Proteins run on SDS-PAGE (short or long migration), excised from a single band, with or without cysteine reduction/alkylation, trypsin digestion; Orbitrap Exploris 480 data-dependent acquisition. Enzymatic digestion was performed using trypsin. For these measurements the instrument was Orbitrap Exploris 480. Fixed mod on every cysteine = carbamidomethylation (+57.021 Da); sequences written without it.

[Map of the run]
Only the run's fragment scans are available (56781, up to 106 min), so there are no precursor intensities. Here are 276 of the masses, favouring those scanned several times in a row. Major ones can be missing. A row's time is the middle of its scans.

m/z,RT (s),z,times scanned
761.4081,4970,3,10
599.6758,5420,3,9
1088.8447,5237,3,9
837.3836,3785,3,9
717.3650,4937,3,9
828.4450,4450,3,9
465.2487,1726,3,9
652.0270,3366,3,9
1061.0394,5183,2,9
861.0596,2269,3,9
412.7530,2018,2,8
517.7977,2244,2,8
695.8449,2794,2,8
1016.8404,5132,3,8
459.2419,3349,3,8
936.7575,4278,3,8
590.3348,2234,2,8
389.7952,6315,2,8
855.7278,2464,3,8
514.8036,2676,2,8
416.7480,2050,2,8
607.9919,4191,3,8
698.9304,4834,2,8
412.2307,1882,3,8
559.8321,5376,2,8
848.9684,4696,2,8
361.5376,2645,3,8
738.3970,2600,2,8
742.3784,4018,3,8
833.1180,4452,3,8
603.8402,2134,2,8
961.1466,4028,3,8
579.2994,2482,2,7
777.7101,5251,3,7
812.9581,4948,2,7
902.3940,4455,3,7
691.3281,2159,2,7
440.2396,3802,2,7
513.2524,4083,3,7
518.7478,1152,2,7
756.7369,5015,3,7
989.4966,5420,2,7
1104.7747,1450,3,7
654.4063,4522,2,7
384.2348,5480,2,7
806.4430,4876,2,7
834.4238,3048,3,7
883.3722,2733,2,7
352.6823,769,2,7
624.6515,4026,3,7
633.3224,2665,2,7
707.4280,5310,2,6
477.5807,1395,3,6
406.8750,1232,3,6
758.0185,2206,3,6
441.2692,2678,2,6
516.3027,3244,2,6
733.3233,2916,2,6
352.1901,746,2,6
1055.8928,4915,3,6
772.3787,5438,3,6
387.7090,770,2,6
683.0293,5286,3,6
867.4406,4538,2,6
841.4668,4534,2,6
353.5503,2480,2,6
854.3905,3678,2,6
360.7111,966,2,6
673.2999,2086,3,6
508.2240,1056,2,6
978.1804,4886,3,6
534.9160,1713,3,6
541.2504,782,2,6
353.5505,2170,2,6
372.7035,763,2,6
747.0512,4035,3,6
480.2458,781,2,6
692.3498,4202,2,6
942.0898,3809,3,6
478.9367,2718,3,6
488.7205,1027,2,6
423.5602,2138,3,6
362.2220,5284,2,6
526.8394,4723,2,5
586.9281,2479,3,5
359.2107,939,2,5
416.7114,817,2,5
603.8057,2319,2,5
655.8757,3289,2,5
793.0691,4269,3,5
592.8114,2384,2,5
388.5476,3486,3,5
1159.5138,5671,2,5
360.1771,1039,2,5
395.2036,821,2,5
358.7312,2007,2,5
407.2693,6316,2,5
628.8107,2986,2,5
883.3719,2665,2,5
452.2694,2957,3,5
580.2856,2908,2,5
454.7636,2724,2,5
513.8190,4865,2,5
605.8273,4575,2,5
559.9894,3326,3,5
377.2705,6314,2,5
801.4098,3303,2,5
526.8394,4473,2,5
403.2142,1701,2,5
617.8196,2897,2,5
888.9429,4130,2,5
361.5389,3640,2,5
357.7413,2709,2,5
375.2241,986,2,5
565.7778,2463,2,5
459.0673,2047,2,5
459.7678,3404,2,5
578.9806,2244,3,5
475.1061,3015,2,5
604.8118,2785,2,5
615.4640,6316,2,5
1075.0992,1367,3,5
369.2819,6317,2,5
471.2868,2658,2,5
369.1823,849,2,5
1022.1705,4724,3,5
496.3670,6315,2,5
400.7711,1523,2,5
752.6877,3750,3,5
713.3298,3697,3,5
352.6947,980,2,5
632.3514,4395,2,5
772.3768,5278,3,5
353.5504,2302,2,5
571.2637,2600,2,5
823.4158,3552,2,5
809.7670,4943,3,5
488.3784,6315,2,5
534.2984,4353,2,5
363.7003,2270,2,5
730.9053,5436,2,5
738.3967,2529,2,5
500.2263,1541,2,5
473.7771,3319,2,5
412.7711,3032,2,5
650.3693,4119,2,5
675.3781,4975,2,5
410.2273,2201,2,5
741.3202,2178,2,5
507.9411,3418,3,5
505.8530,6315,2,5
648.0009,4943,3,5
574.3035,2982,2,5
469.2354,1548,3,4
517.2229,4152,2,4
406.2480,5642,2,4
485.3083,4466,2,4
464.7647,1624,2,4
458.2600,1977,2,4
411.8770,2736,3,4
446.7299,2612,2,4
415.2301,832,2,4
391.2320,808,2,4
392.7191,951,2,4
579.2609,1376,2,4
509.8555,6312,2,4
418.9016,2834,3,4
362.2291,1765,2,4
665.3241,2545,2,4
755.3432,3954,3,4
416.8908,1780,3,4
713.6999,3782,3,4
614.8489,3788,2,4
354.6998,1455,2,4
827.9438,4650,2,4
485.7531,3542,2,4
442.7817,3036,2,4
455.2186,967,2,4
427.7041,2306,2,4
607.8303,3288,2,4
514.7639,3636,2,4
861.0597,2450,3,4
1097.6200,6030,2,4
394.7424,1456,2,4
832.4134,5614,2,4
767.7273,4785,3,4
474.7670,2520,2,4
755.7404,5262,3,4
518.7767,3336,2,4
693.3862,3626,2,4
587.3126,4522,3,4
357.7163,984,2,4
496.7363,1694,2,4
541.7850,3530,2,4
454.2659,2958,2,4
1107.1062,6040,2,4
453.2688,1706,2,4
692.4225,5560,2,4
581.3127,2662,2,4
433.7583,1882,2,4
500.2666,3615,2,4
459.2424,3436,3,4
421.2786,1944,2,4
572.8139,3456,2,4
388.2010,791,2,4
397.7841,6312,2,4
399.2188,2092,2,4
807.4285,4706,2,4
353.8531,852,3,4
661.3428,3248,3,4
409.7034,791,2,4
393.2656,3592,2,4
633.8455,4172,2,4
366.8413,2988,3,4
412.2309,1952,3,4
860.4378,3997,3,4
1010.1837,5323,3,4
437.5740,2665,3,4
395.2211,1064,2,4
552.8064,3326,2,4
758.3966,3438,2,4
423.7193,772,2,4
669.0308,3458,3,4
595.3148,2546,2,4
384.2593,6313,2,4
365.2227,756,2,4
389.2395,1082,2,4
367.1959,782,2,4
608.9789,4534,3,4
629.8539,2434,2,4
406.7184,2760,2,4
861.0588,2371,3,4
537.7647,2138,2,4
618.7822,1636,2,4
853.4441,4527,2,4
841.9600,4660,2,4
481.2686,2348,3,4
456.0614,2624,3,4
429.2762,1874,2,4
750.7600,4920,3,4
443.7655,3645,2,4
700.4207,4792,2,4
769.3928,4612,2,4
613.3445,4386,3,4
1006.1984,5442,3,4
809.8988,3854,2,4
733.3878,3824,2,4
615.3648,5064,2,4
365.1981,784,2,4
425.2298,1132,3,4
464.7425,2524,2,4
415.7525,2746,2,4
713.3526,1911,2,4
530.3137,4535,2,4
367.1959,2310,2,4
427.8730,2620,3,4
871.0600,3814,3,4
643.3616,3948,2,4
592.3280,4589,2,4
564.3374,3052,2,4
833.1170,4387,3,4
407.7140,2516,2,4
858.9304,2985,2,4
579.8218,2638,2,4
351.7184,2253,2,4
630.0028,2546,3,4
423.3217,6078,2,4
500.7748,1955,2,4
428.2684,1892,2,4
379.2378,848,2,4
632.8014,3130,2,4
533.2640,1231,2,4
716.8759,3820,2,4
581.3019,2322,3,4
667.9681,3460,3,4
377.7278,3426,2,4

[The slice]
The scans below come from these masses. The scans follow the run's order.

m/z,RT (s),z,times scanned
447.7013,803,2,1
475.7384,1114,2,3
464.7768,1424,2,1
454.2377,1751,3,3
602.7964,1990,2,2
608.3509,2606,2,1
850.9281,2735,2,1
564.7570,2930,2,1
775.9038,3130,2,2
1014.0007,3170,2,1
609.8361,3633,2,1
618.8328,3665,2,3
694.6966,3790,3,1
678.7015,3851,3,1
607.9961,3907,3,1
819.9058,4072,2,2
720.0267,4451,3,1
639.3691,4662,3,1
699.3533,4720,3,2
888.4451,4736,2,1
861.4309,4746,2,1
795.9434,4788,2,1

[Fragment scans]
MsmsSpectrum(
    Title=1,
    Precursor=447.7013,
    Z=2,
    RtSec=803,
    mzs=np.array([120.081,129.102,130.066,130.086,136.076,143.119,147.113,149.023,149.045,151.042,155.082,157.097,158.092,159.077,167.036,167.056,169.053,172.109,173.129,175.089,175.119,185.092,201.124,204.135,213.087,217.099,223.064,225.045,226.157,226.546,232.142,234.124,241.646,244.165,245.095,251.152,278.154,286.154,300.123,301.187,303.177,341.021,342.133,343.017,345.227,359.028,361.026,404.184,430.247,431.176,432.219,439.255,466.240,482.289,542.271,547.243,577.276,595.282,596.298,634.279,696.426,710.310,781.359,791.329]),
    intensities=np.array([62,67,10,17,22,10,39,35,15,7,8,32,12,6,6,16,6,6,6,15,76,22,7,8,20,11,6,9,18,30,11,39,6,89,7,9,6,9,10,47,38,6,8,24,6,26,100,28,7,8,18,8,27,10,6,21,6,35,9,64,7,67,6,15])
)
Candidate: SPDEYAGR
Match confidence: 0.99
Annotated peaks: {"136.076": "Y immonium", "157.097": "a2", "158.092": "y1-17", "175.119": "y1", "185.092": "b2", "232.142": "y2", "286.154": "y3-17", "303.177": "y3", "404.184": "y7^2+", "466.240": "y4", "577.276": "y5-18", "595.282": "y5", "710.310": "y6"}

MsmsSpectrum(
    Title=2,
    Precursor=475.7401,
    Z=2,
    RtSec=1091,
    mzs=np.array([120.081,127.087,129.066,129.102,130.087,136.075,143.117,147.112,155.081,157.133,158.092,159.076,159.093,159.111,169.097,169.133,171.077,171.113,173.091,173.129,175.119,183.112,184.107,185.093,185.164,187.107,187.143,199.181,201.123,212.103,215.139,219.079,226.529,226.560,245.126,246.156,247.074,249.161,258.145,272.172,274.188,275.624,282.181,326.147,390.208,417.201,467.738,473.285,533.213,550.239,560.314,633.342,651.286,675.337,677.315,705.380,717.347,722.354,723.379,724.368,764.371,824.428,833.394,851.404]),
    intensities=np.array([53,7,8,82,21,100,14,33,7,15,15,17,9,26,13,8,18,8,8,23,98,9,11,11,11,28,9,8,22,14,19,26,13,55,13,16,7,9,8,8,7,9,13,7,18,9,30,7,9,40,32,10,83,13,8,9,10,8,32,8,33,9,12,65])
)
Candidate: VSLTCGSAR
Match confidence: 0.99
Annotated peaks: {"158.092": "y1-17", "159.111": "a2", "169.097": "b2-18", "175.119": "y1", "187.107": "b2", "246.156": "y2", "275.624": "y5^2+", "282.181": "b3-18", "326.147": "y6^2+", "390.208": "y4", "417.201": "y8-18^2+", "533.213": "y5-17", "550.239": "y5", "651.286": "y6", "764.371": "y7", "833.394": "y8-18", "851.404": "y8"}

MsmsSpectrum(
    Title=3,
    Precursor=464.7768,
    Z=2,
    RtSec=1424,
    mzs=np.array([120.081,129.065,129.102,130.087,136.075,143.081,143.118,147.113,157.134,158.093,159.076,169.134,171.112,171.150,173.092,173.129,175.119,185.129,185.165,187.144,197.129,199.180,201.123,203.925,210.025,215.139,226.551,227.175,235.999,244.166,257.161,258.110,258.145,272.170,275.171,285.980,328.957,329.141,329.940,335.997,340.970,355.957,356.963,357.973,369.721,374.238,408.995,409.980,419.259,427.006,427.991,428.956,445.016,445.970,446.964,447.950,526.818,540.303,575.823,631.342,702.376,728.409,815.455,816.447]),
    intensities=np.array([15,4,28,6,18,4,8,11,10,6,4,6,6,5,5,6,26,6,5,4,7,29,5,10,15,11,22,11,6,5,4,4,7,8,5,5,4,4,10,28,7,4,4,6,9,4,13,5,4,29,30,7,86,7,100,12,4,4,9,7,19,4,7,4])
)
Candidate: ILAADAVQK
Match confidence: 0.90
Annotated peaks: {"129.102": "y1-18", "130.087": "y1-17", "147.113": "y1", "199.180": "a2", "227.175": "b2", "257.161": "y2-18", "258.145": "y2-17", "275.171": "y2", "374.238": "y3", "631.342": "y6", "702.376": "y7", "815.455": "y8"}

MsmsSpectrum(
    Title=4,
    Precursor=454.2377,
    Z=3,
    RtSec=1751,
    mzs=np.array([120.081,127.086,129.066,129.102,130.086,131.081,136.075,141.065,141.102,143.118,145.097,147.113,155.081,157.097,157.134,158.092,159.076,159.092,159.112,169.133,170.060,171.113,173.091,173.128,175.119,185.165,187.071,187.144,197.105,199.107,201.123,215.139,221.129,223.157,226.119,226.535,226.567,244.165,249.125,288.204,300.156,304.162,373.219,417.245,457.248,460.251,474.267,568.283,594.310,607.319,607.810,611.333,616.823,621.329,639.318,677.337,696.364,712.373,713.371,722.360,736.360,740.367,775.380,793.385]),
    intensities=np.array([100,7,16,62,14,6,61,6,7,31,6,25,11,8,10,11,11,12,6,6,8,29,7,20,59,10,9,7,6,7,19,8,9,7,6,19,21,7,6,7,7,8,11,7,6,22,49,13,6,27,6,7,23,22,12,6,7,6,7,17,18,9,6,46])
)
Candidate: GAGRPEATFGIER
Match confidence: 0.99
Annotated peaks: {"120.081": "F immonium", "129.066": "b2", "158.092": "a3", "175.119": "y1", "300.156": "internal-GIE", "304.162": "y2", "417.245": "y3", "474.267": "y4", "568.283": "b6", "616.823": "y11^2+", "621.329": "y5", "639.318": "b7", "712.373": "a8", "722.360": "b8-18", "740.367": "b8"}

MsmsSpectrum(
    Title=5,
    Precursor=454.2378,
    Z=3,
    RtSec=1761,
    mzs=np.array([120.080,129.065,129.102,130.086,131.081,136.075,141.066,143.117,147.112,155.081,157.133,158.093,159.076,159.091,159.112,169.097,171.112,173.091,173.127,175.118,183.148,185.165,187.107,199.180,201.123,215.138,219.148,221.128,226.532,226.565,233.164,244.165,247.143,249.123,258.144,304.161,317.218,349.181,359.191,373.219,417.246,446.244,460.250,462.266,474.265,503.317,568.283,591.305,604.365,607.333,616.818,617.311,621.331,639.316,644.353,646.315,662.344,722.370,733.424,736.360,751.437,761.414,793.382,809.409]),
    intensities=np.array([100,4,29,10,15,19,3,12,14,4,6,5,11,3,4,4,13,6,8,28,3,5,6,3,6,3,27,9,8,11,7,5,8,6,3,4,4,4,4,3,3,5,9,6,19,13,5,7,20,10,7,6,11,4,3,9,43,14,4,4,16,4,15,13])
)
Same precursor as scan 4 and at about the same time. The peaks in common include that scan's b6, b7, y1, y2, y3, y4, y5 and y11^2+.
Candidate: GAGRPEATFGIER
Match confidence: 0.99
Annotated peaks: {"120.080": "F immonium", "129.065": "b2", "158.093": "a3", "175.118": "y1", "304.161": "y2", "417.246": "y3", "474.265": "y4", "568.283": "b6", "616.818": "y11^2+", "621.331": "y5", "639.316": "b7", "722.370": "y6"}

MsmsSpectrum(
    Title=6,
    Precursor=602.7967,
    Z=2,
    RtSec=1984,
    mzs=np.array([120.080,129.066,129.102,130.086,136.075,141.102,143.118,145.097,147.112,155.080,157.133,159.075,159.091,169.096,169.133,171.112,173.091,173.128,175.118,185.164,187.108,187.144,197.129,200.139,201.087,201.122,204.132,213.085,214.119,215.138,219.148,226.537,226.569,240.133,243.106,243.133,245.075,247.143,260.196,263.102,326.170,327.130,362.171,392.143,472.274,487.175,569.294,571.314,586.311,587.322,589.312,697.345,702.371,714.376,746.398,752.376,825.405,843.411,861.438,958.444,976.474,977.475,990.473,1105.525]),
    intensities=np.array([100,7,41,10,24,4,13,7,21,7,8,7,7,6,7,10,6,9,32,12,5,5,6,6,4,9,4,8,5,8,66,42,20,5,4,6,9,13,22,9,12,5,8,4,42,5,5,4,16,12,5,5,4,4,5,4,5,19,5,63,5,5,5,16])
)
Candidate: VFDEQNPDLK
Match confidence: 0.99
Annotated peaks: {"120.080": "F immonium", "129.102": "y1-18", "130.086": "y1-17", "147.112": "y1", "213.085": "internal-PD", "219.148": "a2", "243.106": "internal-QN", "245.075": "internal-DE", "247.143": "b2", "260.196": "y2", "263.102": "internal-FD", "326.170": "internal-PDL", "327.130": "internal-NPD", "362.171": "b3", "392.143": "internal-FDE", "472.274": "y4", "487.175": "internal-DEQN", "569.294": "y5-17", "586.311": "y5", "697.345": "y6-17", "714.376": "y6", "825.405": "y7-18", "843.411": "y7", "958.444": "y8", "1105.525": "y9"}

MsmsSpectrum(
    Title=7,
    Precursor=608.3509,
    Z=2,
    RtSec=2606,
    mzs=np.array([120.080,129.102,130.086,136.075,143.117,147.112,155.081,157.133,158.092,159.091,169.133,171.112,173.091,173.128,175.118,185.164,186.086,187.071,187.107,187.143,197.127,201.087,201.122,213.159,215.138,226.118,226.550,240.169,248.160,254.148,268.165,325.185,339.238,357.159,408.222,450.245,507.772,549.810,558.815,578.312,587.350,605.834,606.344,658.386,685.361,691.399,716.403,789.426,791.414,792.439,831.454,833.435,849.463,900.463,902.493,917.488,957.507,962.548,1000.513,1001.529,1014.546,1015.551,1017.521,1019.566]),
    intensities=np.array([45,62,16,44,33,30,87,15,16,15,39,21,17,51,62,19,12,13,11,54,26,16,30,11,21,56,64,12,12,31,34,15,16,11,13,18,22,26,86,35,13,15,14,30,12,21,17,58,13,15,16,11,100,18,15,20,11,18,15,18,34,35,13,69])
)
Candidate: VPGLGTIGATTTK
Match confidence: 0.99
Annotated peaks: {"129.102": "y1-18", "130.086": "y1-17", "147.112": "y1", "169.133": "a2", "197.127": "b2", "248.160": "y2", "254.148": "b3", "268.165": "internal-PGL", "325.185": "internal-PGLG", "549.810": "y12-18^2+", "558.815": "y12^2+", "578.312": "y6", "691.399": "y7", "792.439": "y8", "831.454": "y9-18", "849.463": "y9", "962.548": "y10", "1019.566": "y11"}

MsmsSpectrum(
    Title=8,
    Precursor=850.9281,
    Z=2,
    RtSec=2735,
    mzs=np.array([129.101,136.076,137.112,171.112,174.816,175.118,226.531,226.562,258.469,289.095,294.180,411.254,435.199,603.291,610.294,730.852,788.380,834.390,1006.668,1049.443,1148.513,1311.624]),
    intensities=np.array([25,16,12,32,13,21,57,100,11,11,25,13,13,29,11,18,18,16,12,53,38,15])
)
Candidate: AVAPTLVTCANPACGAK
Match confidence: 0.90
Annotated peaks: {"129.101": "y1-18", "171.112": "b2", "289.095": "internal-ACG", "435.199": "y4", "603.291": "y6", "1049.443": "y10", "1148.513": "y11"}

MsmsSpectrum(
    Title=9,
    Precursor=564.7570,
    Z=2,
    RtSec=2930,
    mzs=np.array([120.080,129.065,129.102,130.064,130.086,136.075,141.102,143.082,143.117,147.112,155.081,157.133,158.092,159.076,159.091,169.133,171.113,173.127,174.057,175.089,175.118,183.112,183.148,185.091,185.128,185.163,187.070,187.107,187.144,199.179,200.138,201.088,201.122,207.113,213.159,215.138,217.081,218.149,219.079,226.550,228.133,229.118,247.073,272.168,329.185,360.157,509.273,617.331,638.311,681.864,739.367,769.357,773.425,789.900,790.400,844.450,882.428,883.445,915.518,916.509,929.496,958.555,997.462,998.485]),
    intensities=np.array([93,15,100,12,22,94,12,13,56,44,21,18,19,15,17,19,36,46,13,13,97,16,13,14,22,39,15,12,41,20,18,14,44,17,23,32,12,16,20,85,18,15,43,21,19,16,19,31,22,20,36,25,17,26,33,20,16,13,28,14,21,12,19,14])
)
Candidate: MDLMEYQAK
Match confidence: 0.99
Annotated peaks: {"129.102": "y1-18", "130.086": "y1-17", "136.075": "Y immonium", "147.112": "y1", "200.138": "y2-18", "201.122": "y2-17", "218.149": "y2", "219.079": "a2", "247.073": "b2", "360.157": "b3", "509.273": "y4", "638.311": "y5", "769.357": "y6", "882.428": "y7", "997.462": "y8"}

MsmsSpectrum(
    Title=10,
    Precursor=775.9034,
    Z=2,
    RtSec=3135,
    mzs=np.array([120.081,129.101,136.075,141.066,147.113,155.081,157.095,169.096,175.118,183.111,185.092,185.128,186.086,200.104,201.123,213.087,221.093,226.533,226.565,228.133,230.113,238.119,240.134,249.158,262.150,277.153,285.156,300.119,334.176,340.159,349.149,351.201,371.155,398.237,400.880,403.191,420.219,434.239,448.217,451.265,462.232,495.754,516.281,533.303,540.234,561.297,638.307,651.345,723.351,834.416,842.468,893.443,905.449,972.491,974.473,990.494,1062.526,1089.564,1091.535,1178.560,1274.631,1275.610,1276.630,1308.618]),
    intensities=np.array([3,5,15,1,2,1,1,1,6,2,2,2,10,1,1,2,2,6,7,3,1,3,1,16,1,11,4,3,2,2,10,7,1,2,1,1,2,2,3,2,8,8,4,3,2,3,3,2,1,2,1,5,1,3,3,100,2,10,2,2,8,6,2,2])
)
Candidate: LYGQVPGGQAEYLR
Match confidence: 0.99
Annotated peaks: {"136.075": "Y immonium", "155.081": "internal-PG", "175.118": "y1", "186.086": "internal-GQ", "200.104": "internal-QA", "221.093": "internal-YG", "228.133": "internal-QV", "249.158": "a2", "277.153": "b2", "285.156": "internal-GQV", "334.176": "b3", "340.159": "internal-PGGQ", "349.149": "internal-YGQ", "434.239": "y3-17", "448.217": "internal-YGQV", "451.265": "y3", "462.232": "b4", "495.754": "y9^2+", "533.303": "a5", "540.234": "internal-PGGQAE", "561.297": "b5", "651.345": "y5", "893.443": "y8", "972.491": "y9-18", "990.494": "y9", "1089.564": "y10", "1274.631": "y12"}

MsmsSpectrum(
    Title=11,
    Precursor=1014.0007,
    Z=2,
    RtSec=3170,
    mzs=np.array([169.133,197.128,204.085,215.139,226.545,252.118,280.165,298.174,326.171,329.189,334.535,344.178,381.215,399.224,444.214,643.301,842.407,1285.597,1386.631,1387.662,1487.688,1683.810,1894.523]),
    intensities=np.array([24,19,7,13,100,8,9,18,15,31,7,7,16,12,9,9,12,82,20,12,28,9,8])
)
Candidate: EITPVTTPDGTVVSADDGPR
Match confidence: 0.90
Annotated peaks: {"169.133": "internal-PV-28", "197.128": "internal-PV", "215.139": "a2", "280.165": "internal-TPV-18", "298.174": "internal-TPV", "326.171": "b3-18", "329.189": "y3", "344.178": "b3", "399.224": "internal-TPVT", "444.214": "y4", "643.301": "y13^2+", "842.407": "y17^2+", "1285.597": "y13", "1386.631": "y14", "1487.688": "y15", "1683.810": "y17"}

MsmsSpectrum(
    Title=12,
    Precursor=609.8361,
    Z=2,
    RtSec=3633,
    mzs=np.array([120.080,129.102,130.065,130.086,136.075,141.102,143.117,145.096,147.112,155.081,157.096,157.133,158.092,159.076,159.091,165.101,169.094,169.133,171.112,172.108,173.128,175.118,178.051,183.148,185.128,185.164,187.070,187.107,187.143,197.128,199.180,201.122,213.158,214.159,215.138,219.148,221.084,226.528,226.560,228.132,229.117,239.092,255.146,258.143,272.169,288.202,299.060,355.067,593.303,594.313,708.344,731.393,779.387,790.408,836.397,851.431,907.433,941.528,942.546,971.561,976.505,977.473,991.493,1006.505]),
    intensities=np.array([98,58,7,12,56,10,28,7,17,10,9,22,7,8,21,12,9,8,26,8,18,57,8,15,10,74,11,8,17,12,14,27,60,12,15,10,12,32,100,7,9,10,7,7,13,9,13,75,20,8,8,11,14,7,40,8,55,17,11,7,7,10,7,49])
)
Candidate: VIVAGWSAYPR
Match confidence: 0.99
Annotated peaks: {"136.075": "Y immonium", "158.092": "y1-17", "159.091": "W immonium", "175.118": "y1", "185.164": "a2", "213.158": "b2", "228.132": "internal-VAG", "255.146": "y2-17", "272.169": "y2", "593.303": "y5", "779.387": "y6", "836.397": "y7", "907.433": "y8", "1006.505": "y9"}

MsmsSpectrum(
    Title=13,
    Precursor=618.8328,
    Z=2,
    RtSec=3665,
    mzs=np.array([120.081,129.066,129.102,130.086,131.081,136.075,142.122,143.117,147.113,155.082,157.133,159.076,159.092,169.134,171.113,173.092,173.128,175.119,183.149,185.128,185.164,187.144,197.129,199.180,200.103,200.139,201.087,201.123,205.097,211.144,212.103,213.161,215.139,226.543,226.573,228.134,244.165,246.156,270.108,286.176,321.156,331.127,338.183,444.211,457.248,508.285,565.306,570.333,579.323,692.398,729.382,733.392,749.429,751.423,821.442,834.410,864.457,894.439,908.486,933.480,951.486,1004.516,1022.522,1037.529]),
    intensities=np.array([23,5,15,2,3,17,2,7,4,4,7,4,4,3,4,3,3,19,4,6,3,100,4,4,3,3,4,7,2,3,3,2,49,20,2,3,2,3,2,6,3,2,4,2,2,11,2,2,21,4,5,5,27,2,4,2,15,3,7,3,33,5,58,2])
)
Candidate: unassigned

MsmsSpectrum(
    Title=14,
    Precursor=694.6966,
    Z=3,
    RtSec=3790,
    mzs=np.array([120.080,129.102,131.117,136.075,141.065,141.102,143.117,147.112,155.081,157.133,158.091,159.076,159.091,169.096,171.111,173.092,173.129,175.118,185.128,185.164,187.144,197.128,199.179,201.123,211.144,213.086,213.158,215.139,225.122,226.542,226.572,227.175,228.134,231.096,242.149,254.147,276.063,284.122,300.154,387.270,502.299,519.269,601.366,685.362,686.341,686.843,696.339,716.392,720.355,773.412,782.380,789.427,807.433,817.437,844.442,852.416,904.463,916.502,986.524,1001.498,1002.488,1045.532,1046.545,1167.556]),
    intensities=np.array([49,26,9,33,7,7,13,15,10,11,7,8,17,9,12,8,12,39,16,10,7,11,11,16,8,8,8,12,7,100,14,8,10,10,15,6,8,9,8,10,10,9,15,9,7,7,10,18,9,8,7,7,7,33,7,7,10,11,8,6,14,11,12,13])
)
Candidate: IQVEHTVTEEVTDVDLVR
Match confidence: 0.99
Annotated peaks: {"158.091": "y1-17", "175.118": "y1", "225.122": "b2-17", "242.149": "b2", "387.270": "y3", "502.299": "y4", "519.269": "b9^2+", "601.366": "y5", "716.392": "y6", "782.380": "b14-17^2+", "789.427": "b7-18", "807.433": "b7", "817.437": "y7", "916.502": "y8"}

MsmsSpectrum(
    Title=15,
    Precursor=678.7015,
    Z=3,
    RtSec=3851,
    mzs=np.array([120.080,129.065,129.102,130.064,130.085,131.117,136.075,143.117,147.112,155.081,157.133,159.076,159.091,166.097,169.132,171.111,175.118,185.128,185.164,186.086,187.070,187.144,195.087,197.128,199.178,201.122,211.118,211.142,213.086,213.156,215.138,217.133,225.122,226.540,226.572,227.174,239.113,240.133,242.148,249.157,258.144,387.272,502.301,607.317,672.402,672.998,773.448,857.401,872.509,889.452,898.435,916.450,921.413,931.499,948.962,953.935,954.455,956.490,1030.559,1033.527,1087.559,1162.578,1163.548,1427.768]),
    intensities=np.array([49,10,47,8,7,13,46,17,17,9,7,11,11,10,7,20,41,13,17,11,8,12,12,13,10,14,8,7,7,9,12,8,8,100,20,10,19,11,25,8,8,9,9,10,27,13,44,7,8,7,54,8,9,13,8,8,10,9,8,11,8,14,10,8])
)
Candidate: LQVEHPVSE(+14.02)EVTGIDLVR
Match confidence: 0.80
Annotated peaks: {"175.118": "y1", "225.122": "b2-17", "240.133": "internal-VTG-18", "242.148": "b2", "258.144": "internal-VTG", "387.272": "y3", "502.301": "y4", "607.317": "b5", "672.402": "y6", "773.448": "y7", "872.509": "y8", "1033.527": "b9", "1162.578": "b10", "1427.768": "y13"}

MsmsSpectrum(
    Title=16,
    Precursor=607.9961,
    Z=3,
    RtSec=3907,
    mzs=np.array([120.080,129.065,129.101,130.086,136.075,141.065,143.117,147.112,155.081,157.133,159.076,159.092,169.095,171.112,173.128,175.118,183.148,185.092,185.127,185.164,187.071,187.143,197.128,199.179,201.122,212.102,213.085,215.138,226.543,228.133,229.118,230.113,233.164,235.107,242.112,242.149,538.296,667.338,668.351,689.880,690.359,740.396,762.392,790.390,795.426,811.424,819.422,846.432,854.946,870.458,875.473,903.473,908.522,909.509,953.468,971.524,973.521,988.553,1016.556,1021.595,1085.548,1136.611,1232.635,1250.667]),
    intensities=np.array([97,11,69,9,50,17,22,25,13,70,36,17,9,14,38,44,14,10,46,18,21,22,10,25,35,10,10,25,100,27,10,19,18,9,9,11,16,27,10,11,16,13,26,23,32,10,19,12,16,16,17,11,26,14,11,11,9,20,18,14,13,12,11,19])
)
Candidate: LAGTTQNDIIKEYLSR
Match confidence: 0.99
Annotated peaks: {"136.075": "Y immonium", "157.133": "a2", "175.118": "y1", "185.127": "b2", "212.102": "internal-AGT-18", "230.113": "internal-AGT", "242.149": "b3", "538.296": "y4", "667.338": "y5", "689.880": "y11^2+", "740.396": "y12^2+", "795.426": "y6", "819.422": "y14^2+", "846.432": "y15-17^2+", "854.946": "y15^2+", "908.522": "y7", "1021.595": "y8", "1136.611": "y9", "1232.635": "y10-18", "1250.667": "y10"}

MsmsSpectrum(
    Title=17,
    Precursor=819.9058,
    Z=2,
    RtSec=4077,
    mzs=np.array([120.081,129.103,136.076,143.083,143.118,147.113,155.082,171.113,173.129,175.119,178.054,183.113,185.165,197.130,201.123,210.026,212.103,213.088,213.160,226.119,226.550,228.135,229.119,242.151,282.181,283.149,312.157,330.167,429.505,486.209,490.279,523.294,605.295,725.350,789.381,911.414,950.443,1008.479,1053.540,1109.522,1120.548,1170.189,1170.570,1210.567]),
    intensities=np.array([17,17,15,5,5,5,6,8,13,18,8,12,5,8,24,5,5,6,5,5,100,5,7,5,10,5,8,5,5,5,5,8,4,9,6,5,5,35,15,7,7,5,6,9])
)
Candidate: VTVETTPWSDFQTK
Match confidence: 0.99
Annotated peaks: {"120.081": "F immonium", "129.103": "y1-18", "147.113": "y1", "173.129": "a2", "183.113": "b2-18", "201.123": "b2", "282.181": "b3-18", "312.157": "internal-TVE-18", "330.167": "internal-TVE", "523.294": "y4", "725.350": "y6", "911.414": "y7", "1008.479": "y8", "1109.522": "y9", "1210.567": "y10"}

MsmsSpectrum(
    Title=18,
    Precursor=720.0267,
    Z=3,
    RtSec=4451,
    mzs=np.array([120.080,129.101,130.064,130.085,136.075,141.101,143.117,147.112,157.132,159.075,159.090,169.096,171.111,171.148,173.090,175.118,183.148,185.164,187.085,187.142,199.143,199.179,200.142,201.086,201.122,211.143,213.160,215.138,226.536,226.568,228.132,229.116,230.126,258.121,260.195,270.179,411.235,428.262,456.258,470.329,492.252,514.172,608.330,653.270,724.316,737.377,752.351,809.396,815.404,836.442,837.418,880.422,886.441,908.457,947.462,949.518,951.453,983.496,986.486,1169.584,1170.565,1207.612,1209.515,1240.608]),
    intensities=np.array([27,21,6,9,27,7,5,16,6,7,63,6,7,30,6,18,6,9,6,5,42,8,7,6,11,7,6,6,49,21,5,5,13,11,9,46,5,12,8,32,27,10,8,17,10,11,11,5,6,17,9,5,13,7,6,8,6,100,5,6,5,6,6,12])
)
Candidate: VHGMNNVQAEELVEFASGVK
Match confidence: 0.90
Annotated peaks: {"120.080": "F immonium", "129.101": "y1-18", "130.085": "y1-17", "147.112": "y1", "608.330": "y6", "653.270": "b6", "737.377": "y7", "752.351": "b7", "836.442": "y8", "880.422": "b8", "949.518": "y9", "951.453": "b9", "1207.612": "y11", "1209.515": "b11"}

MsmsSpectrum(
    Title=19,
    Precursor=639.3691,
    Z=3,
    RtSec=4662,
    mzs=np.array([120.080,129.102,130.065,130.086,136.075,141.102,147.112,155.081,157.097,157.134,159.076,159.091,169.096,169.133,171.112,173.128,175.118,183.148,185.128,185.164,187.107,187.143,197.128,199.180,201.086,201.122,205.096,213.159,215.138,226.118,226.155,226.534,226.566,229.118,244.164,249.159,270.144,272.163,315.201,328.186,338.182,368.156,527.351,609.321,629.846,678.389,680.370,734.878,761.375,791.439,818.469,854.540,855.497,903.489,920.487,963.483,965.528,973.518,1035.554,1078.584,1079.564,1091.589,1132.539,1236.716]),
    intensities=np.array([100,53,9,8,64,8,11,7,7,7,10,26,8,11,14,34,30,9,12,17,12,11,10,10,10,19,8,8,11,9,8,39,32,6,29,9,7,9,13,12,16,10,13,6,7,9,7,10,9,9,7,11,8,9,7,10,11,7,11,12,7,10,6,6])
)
Candidate: FGYIKAPEGVDVILVAPK
Match confidence: 0.99
Annotated peaks: {"120.080": "F immonium", "129.102": "y1-18", "130.086": "y1-17", "136.075": "Y immonium", "147.112": "y1", "205.096": "b2", "226.155": "y2-18", "244.164": "y2", "315.201": "y3", "328.186": "internal-DVI", "368.156": "b3", "527.351": "y5", "680.370": "b6", "854.540": "y8", "963.483": "b9", "1236.716": "y12"}

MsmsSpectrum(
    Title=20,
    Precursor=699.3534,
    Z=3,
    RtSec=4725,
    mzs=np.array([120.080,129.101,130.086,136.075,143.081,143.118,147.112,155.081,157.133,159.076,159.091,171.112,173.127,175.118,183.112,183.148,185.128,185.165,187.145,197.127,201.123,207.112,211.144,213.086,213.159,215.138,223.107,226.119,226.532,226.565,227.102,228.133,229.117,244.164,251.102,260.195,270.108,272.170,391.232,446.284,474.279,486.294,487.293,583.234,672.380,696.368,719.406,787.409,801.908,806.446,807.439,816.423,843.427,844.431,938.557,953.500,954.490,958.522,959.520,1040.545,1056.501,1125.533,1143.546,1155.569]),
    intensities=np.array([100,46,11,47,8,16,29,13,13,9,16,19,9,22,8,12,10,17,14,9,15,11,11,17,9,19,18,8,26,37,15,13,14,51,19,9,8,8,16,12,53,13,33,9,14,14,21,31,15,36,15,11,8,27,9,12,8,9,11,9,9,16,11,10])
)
Candidate: unidentified

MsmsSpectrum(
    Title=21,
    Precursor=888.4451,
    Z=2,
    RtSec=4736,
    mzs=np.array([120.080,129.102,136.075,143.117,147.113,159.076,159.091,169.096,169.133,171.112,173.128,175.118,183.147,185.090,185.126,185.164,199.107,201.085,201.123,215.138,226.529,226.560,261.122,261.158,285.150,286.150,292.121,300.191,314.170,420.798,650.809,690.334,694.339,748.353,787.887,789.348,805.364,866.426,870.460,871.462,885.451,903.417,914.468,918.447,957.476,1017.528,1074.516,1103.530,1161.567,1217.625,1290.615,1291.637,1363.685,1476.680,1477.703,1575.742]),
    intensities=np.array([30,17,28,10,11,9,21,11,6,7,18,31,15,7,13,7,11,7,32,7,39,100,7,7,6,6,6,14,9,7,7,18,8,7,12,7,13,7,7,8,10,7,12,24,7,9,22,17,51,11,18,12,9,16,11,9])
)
Candidate: SLVWEGSVLDSEEGIR
Match confidence: 0.99
Annotated peaks: {"159.091": "W immonium", "173.128": "a2", "175.118": "y1", "201.123": "b2", "300.191": "b3", "690.334": "y6", "805.364": "y7", "918.447": "y8", "1017.528": "y9", "1161.567": "y11", "1290.615": "y12", "1476.680": "y13", "1575.742": "y14"}

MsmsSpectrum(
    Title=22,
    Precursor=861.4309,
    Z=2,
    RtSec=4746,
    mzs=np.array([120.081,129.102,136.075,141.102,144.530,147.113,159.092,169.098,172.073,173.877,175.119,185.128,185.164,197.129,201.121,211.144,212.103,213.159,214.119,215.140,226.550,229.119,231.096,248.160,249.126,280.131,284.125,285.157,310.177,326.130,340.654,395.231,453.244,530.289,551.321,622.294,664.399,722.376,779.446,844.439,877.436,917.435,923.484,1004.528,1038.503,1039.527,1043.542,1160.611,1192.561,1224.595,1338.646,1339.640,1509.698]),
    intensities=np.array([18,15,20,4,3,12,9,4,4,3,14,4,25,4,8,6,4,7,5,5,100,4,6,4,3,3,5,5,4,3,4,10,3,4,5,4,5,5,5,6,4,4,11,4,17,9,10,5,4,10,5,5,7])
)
Candidate: VIGNNWDGSDLGVFTK
Match confidence: 0.99
Annotated peaks: {"120.081": "F immonium", "129.102": "y1-18", "147.113": "y1", "159.092": "W immonium", "185.164": "a2", "213.159": "b2", "248.160": "y2", "285.157": "internal-IGN", "395.231": "y3", "453.244": "y9-18^2+", "551.321": "y5", "664.399": "y6", "923.484": "y9", "1038.503": "y10", "1224.595": "y11", "1338.646": "y12", "1339.640": "y12 isotope", "1509.698": "y14"}

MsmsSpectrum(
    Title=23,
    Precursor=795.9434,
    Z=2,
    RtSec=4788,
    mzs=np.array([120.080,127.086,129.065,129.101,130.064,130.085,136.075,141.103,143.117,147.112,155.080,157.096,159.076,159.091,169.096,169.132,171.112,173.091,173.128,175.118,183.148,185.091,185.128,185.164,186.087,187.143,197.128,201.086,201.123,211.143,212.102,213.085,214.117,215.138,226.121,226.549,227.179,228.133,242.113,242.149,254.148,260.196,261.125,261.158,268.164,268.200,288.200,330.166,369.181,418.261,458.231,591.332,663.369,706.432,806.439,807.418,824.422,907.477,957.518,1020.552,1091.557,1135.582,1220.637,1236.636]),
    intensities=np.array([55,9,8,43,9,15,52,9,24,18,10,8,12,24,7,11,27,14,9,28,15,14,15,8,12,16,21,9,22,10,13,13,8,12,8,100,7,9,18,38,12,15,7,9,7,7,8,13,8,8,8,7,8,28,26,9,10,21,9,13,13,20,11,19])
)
Candidate: LGALTDLTGPYATLGK
Match confidence: 0.98
Annotated peaks: {"129.101": "y1-18", "130.085": "y1-17", "136.075": "Y immonium", "143.117": "a2", "147.112": "y1", "171.112": "b2", "242.149": "b3", "330.166": "internal-LTD", "418.261": "y4", "806.439": "y8", "907.477": "y9", "1020.552": "y10", "1135.582": "y11", "1236.636": "y12"}

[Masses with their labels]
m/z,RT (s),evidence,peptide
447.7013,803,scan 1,SPDEYAGR
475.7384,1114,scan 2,VSLTCGSAR
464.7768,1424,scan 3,ILAADAVQK
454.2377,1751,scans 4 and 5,GAGRPEATFGIER
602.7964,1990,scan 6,VFDEQNPDLK
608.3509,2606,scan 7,VPGLGTIGATTTK
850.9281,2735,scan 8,AVAPTLVTCANPACGAK
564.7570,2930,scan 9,MDLMEYQAK
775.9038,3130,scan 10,LYGQVPGGQAEYLR
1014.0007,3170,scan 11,EITPVTTPDGTVVSADDGPR
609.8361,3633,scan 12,VIVAGWSAYPR
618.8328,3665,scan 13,unassigned
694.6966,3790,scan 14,IQVEHTVTEEVTDVDLVR
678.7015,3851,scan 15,LQVEHPVSE(+14.02)EVTGIDLVR (uncertain)
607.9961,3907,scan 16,LAGTTQNDIIKEYLSR
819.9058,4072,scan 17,VTVETTPWSDFQTK
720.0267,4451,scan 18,VHGMNNVQAEELVEFASGVK
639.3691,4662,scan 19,FGYIKAPEGVDVILVAPK
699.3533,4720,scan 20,unassigned
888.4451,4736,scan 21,SLVWEGSVLDSEEGIR
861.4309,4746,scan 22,VIGNNWDGSDLGVFTK
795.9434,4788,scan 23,LGALTDLTGPYATLGK